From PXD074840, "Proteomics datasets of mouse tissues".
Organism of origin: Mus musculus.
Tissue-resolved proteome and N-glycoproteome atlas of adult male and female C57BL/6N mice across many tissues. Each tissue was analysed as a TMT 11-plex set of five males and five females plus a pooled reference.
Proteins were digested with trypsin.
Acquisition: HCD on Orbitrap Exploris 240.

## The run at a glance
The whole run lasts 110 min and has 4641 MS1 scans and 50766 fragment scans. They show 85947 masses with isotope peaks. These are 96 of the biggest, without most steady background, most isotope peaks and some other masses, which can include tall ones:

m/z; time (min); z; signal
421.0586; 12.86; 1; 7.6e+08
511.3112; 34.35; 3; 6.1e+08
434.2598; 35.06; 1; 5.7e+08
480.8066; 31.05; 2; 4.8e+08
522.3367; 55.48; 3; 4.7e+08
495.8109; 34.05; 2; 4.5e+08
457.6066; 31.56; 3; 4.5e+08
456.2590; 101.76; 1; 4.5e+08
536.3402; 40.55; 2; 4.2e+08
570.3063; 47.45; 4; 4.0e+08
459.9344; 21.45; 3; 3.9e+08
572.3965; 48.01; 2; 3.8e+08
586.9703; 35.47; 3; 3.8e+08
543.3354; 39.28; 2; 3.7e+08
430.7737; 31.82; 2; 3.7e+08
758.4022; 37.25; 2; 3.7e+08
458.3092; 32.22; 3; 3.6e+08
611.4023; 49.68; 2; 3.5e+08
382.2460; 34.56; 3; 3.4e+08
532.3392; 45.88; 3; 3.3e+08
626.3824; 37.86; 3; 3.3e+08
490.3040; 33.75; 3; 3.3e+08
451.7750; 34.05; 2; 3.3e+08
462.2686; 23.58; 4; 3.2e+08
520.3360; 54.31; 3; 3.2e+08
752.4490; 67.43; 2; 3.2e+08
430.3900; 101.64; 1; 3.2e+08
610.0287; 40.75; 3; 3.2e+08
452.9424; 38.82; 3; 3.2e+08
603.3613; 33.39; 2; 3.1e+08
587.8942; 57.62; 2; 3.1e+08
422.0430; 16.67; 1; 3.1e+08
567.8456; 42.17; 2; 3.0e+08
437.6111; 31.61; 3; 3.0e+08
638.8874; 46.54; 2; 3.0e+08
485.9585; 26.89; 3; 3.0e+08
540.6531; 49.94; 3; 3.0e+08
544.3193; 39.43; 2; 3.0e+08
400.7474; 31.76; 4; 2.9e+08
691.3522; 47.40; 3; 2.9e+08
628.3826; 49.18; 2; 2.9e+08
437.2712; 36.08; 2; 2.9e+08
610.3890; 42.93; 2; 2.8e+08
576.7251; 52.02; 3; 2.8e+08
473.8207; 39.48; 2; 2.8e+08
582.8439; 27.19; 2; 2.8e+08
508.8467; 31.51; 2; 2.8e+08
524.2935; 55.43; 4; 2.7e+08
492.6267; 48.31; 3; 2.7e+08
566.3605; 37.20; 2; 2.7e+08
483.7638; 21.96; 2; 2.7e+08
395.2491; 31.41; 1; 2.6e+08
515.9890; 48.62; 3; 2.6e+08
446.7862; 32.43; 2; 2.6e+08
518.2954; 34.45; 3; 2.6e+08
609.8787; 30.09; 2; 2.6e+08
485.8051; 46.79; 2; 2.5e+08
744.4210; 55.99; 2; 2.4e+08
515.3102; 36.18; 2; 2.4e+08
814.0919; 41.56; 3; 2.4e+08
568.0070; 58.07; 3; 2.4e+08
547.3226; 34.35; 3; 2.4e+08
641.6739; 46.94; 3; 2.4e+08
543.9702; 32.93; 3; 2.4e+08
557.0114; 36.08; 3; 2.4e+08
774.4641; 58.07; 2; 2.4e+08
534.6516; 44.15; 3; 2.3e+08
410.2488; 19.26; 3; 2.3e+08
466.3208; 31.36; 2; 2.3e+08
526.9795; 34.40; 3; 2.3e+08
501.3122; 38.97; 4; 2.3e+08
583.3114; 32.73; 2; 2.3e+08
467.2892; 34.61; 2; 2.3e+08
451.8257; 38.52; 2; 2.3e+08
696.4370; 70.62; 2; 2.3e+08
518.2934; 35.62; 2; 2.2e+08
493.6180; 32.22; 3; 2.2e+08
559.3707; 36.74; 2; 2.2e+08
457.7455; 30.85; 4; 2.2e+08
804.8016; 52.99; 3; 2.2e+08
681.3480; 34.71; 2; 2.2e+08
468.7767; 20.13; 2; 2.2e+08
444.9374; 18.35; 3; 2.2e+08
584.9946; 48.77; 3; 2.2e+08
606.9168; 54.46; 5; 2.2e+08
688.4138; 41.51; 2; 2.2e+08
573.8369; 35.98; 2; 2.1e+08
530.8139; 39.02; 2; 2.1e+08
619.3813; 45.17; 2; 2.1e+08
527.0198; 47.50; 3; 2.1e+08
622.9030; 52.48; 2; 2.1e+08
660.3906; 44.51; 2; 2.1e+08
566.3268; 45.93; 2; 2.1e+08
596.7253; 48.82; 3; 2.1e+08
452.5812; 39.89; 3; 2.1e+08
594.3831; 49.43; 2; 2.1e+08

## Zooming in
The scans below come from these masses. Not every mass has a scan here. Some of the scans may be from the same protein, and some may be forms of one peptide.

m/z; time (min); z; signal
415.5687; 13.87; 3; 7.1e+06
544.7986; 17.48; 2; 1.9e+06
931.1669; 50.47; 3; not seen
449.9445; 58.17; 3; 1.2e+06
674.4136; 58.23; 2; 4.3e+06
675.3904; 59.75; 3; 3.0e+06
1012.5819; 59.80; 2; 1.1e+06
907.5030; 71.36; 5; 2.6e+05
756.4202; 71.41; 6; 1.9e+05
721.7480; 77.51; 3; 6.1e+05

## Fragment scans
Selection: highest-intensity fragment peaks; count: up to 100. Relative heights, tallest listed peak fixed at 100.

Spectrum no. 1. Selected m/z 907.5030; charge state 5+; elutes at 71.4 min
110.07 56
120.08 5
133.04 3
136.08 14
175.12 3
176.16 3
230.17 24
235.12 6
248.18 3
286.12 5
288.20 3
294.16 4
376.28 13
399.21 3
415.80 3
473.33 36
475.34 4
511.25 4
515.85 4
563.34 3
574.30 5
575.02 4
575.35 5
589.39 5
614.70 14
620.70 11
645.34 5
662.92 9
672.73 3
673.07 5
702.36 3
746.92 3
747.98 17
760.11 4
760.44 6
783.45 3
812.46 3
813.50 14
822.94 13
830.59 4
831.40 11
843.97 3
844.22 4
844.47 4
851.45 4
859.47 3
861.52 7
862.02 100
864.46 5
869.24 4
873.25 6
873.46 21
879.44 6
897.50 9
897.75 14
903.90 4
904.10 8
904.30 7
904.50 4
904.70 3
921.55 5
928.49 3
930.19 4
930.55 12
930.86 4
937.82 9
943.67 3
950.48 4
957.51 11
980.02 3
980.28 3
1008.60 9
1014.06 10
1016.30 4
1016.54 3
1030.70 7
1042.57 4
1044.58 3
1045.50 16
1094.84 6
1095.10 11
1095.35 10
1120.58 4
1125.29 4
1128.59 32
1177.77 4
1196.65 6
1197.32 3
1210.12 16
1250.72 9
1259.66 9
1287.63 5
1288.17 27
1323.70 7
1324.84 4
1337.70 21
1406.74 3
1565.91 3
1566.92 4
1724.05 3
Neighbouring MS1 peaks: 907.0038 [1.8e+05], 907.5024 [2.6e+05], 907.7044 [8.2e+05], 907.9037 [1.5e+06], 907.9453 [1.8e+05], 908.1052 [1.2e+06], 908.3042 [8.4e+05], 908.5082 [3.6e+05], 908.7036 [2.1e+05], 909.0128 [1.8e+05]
Leading candidate: (+229.16)-TNEAGEVDLEK(+229.16)TPALGGDYVGVHPMGLFFSLK(+229.16)PK(+229.16)
Conf.: 99%
Competing matches: -
Fragment ions: 376.28 y1 +K(+229.16) | 473.33 y2 +P | 830.59 y3 +K(+229.16) | 415.80 y3^2+ | 943.67 y4 +L | 1030.70 y5 +S | 515.85 y5^2+ | 1177.77 y6 +F | 589.39 y6^2+ | 1324.84 y7 +F | 662.92 y7^2+ | 747.98 y9^2+ +GL | 813.50 y10^2+ +M | 862.02 y11^2+ +P | 575.02 y11^3+ | 930.55 y12^2+ +H | 620.70 y12^3+ | 1008.60 y14^2+ +GV | 672.73 y14^3+ | 760.11 y16^3+ +YV | 930.19 y22^3+ | 574.30 b3 +(+229.16)-TNE | 645.34 b4 +A | 702.36 b5 +G | 831.40 b6 +E | 1045.50 b8 +VD | 1287.63 b10 +LE | 822.94 b11^2+ +K(+229.16) | 873.46 b12^2+ +T | 957.51 b14^2+ +PA | 1014.06 b15^2+ +L | 1042.57 b16^2+ +G | 1128.59 b18^2+ +GD | 1210.12 b19^2+ +Y | 1259.66 b20^2+ +V | 1288.17 b21^2+ +G | 1337.70 b22^2+ +V | 937.82 b23^3+ +H | 921.55 y12-H2O^2+ | 864.46 b12-H2O^2+ | 903.90 precursor-H2O^5+ | 904.10 precursor-NH3^5+ | 235.12 internal HP | 286.12 internal PMG | 294.16 internal GVH | 399.21 internal PMGL | 511.25 internal PALGGD | 110.07 immonium H | 120.08 immonium F | 136.08 immonium Y | 230.17 intact tag | 575.35 y11^3+ isotope | 673.07 y14^3+ isotope | 760.44 y16^3+ isotope | 904.30 precursor-NH3^5+ isotope | 904.50 precursor-NH3^5+ 2nd isotope | 904.70 precursor-NH3^5+ 3rd isotope

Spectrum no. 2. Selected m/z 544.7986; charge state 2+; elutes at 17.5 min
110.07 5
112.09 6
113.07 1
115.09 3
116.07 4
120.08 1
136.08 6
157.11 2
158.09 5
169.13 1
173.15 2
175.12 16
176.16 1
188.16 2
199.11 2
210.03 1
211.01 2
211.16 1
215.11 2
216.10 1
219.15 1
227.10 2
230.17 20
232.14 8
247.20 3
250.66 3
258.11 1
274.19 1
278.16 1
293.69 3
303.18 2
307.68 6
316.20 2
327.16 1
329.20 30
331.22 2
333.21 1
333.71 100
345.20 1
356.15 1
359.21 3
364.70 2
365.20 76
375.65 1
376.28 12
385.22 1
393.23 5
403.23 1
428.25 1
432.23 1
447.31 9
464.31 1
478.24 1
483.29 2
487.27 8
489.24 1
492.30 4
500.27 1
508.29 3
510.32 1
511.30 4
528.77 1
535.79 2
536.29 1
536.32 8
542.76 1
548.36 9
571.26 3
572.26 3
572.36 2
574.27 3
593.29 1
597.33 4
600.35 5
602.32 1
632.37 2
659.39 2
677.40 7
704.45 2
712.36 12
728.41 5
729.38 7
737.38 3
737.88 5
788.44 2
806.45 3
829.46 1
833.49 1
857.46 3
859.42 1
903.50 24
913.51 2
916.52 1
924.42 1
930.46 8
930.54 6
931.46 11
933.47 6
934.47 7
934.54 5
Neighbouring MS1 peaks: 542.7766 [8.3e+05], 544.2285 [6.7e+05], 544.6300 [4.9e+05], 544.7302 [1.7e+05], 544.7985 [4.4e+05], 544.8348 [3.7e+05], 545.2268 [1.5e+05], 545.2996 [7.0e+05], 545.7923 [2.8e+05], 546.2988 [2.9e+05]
Leading candidate: (+229.16)-EQIQEGR
Conf.: 90%
Competing matches: -
Fragment ions: 175.12 y1 +R | 232.14 y2 +G | 489.24 y4 +QE | 602.32 y5 +I | 359.21 b1 +(+229.16)-E | 487.27 b2 +Q | 600.35 b3 +I | 728.41 b4 +Q | 857.46 b5 +E | 157.11 y1-H2O | 158.09 y1-NH3 | 215.11 y2-NH3 | 331.22 a1 | 572.36 a3 | 829.46 a5 | 535.79 precursor-H2O^2+ | 536.29 precursor-NH3^2+ | 112.09 immonium R-NH3 | 230.17 intact tag

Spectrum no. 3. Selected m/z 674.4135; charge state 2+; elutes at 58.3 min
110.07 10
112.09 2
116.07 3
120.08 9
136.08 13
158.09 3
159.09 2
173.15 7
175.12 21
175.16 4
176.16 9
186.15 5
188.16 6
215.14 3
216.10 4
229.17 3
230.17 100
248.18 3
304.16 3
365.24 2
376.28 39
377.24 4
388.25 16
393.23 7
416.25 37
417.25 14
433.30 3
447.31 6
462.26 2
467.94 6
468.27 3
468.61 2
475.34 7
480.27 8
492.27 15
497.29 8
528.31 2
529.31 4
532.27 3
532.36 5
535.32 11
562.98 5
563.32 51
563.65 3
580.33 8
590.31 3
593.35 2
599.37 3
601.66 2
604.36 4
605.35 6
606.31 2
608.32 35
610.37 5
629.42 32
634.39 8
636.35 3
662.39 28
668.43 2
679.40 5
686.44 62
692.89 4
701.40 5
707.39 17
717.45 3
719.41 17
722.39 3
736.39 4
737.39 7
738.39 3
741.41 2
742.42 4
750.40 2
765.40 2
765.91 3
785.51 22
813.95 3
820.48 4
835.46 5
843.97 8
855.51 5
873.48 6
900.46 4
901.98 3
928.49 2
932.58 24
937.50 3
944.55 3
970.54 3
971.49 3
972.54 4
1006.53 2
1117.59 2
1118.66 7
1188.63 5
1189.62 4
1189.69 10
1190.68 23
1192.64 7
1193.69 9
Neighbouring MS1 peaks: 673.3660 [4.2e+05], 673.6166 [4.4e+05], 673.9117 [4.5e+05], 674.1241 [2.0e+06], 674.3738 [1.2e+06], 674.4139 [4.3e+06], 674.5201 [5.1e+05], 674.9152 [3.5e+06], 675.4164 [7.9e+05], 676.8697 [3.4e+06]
Leading candidate: (+229.16)-WFVGPGVK(+229.16)
Conf.: 99%
Competing matches: -
Fragment ions: 376.28 y1 +K(+229.16) | 475.34 y2 +V | 532.36 y3 +G | 629.42 y4 +P | 686.44 y5 +G | 785.51 y6 +V | 932.58 y7 +F | 416.25 b1 +(+229.16)-W | 563.32 b2 +F | 662.39 b3 +V | 719.41 b4 +G | 873.48 b6 +PG | 972.54 b7 +V | 388.25 a1 | 535.32 a2 | 634.39 a3 | 944.55 a7 | 120.08 immonium F | 159.09 immonium W | 230.17 intact tag

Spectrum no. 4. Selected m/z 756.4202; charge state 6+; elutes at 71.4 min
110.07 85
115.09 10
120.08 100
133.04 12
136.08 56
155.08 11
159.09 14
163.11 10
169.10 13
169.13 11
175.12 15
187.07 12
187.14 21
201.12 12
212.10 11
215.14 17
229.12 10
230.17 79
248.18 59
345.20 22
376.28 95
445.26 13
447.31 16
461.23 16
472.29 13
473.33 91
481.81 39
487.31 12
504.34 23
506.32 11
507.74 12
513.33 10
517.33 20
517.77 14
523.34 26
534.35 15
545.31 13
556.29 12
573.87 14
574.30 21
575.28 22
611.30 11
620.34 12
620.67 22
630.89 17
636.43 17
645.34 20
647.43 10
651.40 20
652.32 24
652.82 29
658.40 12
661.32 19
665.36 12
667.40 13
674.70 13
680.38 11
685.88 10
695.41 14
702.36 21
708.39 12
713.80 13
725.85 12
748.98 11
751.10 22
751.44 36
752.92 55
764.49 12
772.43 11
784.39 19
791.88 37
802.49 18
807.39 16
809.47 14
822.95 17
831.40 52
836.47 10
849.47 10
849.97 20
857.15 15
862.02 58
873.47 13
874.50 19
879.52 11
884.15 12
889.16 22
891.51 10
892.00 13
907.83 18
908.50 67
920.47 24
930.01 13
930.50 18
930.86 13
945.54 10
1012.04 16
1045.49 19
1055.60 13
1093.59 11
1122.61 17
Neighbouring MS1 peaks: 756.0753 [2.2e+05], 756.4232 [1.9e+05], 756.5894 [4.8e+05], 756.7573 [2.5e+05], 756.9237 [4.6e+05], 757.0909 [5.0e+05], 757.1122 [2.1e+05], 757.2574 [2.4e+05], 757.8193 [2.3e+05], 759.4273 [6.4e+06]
The same neutral mass as scan 1, at another charge and at about the same time. Shared peaks include that scan's b5, b6, b8, b11^2+, b12^2+, y1, y2 and y11^2+.
Leading candidate: (+229.16)-TNEAGEVDLEK(+229.16)TPALGGDYVGVHPMGLFFSLK(+229.16)PK(+229.16)
Conf.: 90%
Competing matches: -
Fragment ions: 376.28 y1 +K(+229.16) | 473.33 y2 +P | 862.02 y11^2+ | 836.47 y19^3+ | 445.26 b2 +(+229.16)-TN | 574.30 b3 +E | 645.34 b4 +A | 702.36 b5 +G | 831.40 b6 +E | 1045.49 b8 +VD | 822.95 b11^2+ +LEK(+229.16) | 873.47 b12^2+ +T | 556.29 b3-H2O | 110.07 immonium H | 120.08 immonium F | 136.08 immonium Y | 230.17 intact tag

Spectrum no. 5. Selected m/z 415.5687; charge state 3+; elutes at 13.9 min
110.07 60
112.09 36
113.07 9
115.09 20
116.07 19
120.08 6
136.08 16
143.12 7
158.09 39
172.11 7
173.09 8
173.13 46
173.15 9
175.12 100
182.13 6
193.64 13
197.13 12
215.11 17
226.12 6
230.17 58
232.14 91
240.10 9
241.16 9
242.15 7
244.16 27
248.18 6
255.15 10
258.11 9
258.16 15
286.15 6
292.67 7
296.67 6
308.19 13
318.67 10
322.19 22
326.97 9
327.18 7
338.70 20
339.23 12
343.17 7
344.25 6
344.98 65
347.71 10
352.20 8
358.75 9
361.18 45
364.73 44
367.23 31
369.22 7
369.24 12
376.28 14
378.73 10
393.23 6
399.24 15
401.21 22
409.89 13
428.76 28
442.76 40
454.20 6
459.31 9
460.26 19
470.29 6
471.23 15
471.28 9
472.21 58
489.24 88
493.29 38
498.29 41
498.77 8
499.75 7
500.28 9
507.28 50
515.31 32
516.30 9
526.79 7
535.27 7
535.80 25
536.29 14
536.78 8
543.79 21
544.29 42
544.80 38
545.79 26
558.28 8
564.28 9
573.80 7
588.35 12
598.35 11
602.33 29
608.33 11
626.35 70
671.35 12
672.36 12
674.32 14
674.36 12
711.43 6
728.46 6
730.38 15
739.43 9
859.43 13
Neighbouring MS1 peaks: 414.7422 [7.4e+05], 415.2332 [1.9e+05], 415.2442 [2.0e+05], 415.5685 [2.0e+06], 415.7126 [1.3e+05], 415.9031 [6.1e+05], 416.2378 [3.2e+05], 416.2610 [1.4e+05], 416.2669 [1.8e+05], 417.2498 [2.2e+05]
Against scan 2, this peptide measures about 156.10 Da heavier. The peaks in common include that scan's y1, y2, y4 and y5. Shifted by that mass: that scan's b1 to 515.31 (b2 here).
Leading candidate: (+229.16)-REQIQEGR
Conf.: 99%
Competing matches: -
Fragment ions: 175.12 y1 +R | 232.14 y2 +G | 361.18 y3 +E | 489.24 y4 +Q | 602.33 y5 +I | 730.38 y6 +Q | 859.43 y7 +E | 193.64 b1^2+ +(+229.16)-R | 515.31 b2 +E | 258.16 b2^2+ | 322.19 b3^2+ +Q | 378.73 b4^2+ +I | 442.76 b5^2+ +Q | 507.28 b6^2+ +E | 535.80 b7^2+ +G | 158.09 y1-NH3 | 215.11 y2-NH3 | 343.17 y3-H2O | 471.23 y4-H2O | 472.21 y4-NH3 | 498.29 b2-NH3 | 626.35 b3-NH3 | 739.43 b4-NH3 | 498.77 b6-NH3^2+ | 526.79 b7-H2O^2+ | 409.89 precursor-NH3^3+ | 240.10 internal EQ-H2O | 242.15 internal QI | 258.11 internal EQ | 112.09 immonium R-NH3 | 230.17 intact tag

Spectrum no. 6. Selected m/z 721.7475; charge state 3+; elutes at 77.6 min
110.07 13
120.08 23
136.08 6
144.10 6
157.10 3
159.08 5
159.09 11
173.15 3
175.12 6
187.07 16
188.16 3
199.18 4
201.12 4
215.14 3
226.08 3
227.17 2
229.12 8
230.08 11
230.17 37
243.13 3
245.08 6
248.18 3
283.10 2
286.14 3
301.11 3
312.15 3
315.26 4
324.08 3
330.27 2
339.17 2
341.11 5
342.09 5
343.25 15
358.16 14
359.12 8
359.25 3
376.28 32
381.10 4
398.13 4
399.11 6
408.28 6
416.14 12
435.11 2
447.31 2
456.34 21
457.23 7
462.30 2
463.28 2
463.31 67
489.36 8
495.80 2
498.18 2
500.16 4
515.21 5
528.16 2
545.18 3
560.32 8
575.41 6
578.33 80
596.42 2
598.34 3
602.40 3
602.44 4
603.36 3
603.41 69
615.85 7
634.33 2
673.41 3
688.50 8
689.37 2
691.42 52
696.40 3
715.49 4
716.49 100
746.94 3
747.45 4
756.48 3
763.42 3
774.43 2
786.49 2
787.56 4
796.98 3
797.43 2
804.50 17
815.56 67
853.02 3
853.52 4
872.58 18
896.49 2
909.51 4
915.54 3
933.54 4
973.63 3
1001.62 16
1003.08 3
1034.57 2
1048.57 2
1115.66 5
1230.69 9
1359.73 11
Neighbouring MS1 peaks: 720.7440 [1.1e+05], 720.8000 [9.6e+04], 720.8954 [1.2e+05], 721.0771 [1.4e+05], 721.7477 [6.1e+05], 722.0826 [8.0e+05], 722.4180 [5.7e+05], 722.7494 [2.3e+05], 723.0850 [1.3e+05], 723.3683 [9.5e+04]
Leading candidate: (+229.16)-ILFIVGENDELLDSK(+229.16)
Conf.: 99%
Competing matches: -
Fragment ions: 376.28 y1 +K(+229.16) | 463.31 y2 +S | 578.33 y3 +D | 691.42 y4 +L | 804.50 y5 +L | 933.54 y6 +E | 1048.57 y7 +D | 343.25 b1 +(+229.16)-I | 456.34 b2 +L | 603.41 b3 +F | 716.49 b4 +I | 815.56 b5 +V | 872.58 b6 +G | 1001.62 b7 +E | 1115.66 b8 +N | 1230.69 b9 +D | 1359.73 b10 +E | 359.25 y1-NH3 | 560.32 y3-H2O | 673.41 y4-H2O | 786.49 y5-H2O | 915.54 y6-H2O | 315.26 a1 | 575.41 a3 | 688.50 a4 | 787.56 a5 | 973.63 a7 | 157.10 internal VG | 159.08 internal GE-CO | 187.07 internal GE | 199.18 internal LL-CO | 201.12 internal LD-CO | 215.14 internal EL-CO | 227.17 internal LL | 229.12 internal LD | 230.08 internal ND | 243.13 internal EL | 245.08 internal DE | 283.10 internal GEN-H2O | 286.14 internal VGE | 301.11 internal GEN | 341.11 internal END-H2O | 358.16 internal DEL | 359.12 internal END | 416.14 internal GEND | 120.08 immonium F | 230.17 intact tag

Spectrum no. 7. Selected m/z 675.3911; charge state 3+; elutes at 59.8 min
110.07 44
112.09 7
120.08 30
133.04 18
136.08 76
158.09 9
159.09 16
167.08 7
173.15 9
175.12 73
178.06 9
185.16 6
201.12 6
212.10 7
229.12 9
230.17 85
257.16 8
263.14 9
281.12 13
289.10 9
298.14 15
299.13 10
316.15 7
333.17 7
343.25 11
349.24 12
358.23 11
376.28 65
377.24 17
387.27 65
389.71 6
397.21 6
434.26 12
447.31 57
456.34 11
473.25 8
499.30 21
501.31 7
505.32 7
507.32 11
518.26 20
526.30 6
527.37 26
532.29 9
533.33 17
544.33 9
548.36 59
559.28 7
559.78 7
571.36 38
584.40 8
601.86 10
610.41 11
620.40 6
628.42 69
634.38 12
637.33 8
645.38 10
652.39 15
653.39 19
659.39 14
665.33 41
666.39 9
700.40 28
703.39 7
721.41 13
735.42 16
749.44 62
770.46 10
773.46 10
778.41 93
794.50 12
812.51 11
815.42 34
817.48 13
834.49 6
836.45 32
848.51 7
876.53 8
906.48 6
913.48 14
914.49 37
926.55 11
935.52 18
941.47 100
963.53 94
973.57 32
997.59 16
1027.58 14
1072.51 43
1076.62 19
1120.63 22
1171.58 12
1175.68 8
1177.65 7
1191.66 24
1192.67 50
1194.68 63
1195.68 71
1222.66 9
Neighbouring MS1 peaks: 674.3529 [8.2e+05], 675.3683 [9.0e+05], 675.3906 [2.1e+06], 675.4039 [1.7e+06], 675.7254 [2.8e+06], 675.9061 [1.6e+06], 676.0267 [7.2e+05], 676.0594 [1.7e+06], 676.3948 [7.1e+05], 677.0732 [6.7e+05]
Leading candidate: (+229.16)-LIATPSNALVDEPVSIR
Conf.: 99%
Competing matches: -
Fragment ions: 175.12 y1 +R | 571.36 y5 | 700.40 y6 +E | 815.42 y7 +D | 914.49 y8 +V | 1027.58 y9 +L | 343.25 b1 +(+229.16)-L | 456.34 b2 +I | 527.37 b3 +A | 628.42 b4 +T | 812.51 b6 +PS | 926.55 b7 +N | 997.59 b8 +A | 158.09 y1-NH3 | 610.41 b4-H2O | 794.50 b6-H2O | 112.09 immonium R-NH3 | 230.17 intact tag

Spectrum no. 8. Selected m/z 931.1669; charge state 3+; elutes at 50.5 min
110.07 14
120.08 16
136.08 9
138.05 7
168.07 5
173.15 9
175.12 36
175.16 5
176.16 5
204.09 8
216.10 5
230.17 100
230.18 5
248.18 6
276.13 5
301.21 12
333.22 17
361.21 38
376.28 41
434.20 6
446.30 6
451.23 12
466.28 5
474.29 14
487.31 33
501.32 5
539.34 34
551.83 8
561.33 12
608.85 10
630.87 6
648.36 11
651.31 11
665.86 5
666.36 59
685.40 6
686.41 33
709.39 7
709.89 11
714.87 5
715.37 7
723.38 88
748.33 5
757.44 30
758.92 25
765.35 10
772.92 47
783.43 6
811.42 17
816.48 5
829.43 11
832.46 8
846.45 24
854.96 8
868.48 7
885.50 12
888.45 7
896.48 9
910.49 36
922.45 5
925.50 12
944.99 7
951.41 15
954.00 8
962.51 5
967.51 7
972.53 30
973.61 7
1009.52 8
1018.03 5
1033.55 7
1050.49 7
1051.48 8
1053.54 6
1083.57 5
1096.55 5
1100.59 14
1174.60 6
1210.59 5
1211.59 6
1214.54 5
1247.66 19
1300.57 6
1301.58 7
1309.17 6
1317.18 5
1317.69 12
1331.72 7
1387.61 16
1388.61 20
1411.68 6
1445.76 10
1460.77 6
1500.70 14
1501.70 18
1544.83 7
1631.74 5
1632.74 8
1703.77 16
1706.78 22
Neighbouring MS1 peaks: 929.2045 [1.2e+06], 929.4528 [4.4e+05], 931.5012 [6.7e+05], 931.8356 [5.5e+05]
Leading candidate: (+229.16)-ATVK(+229.16)DENDNVFQSQAFYK(+229.16)
Conf.: 99%
Competing matches: -
Fragment ions: 376.28 y1 +K(+229.16) | 539.34 y2 +Y | 686.41 y3 +F | 757.44 y4 +A | 885.50 y5 +Q | 972.53 y6 +S | 1100.59 y7 +Q | 1247.66 y8 +F | 1460.77 y10 +NV | 301.21 b1 +(+229.16)-A | 501.32 b3 +TV | 973.61 b5 +K(+229.16)D | 487.31 b5^2+ | 551.83 b6^2+ +E | 608.85 b7^2+ +N | 1331.72 b8 +D | 666.36 b8^2+ | 1445.76 b9 +N | 723.38 b9^2+ | 1544.83 b10 +V | 772.92 b10^2+ | 846.45 b11^2+ +F | 910.49 b12^2+ +Q | 954.00 b13^2+ +S | 1018.03 b14^2+ +Q | 1053.54 b15^2+ +A | 868.48 y5-NH3 | 1083.57 y7-NH3 | 714.87 b9-NH3^2+ | 944.99 b13-H2O^2+ | 1009.52 b14-NH3^2+ | 925.50 precursor-NH3^3+ | 216.10 internal QS | 276.13 internal FQ | 434.20 internal SQAF | 120.08 immonium F | 136.08 immonium Y | 230.17 intact tag | 715.37 b9-NH3^2+ isotope
Apparently also in the isolation window: (+229.16)-MISSYVGENAEFER [z=2] - 175.12 y1 | 451.23 y3 | 474.29 b2 | 561.33 b3 | 648.36 b4 | 651.31 y5 | 765.35 y6 | 811.42 b5 | 951.41 y8 | 967.51 b7 | 1050.49 y9 | 1096.55 b8 | 1210.59 b9 | 1300.57 y11 | 1387.61 y12 | 1500.70 y13

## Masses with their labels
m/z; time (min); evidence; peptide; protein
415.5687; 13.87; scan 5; (+229.16)-REQIQEGR; Acnat1 (or a close relative)
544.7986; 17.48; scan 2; (+229.16)-EQIQEGR; Acnat1 (or a close relative)
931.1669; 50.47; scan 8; (+229.16)-ATVK(+229.16)DENDNVFQSQAFYK(+229.16); Acnat1 (or a close relative)
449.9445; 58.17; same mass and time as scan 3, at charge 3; (+229.16)-WFVGPGVK(+229.16); Acnat1 (or a close relative)
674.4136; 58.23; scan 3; (+229.16)-WFVGPGVK(+229.16); Acnat1 (or a close relative)
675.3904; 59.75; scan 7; (+229.16)-LIATPSNALVDEPVSIR; Acnat1 (or a close relative)
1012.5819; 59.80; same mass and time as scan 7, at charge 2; (+229.16)-LIATPSNALVDEPVSIR; Acnat1 (or a close relative)
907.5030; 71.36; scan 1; (+229.16)-TNEAGEVDLEK(+229.16)TPALGGDYVGVHPMGLFFSLK(+229.16)PK(+229.16); Acnat1 (or a close relative)
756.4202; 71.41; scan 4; (+229.16)-TNEAGEVDLEK(+229.16)TPALGGDYVGVHPMGLFFSLK(+229.16)PK(+229.16); Acnat1 (or a close relative)
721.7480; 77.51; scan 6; (+229.16)-ILFIVGENDELLDSK(+229.16); Acnat1

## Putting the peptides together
- Scans 1, 2, 3, 4, 5, 6, 7 and 8: 7 peptides of Acyl-coenzyme A amino acid N-acyltransferase 1 (Acnat1, A2AKK5). These scans cover residues 5-21, 35-86, 131-146 and 317-331 of its 416 residues. 6 of the peptides could also come from a close relative.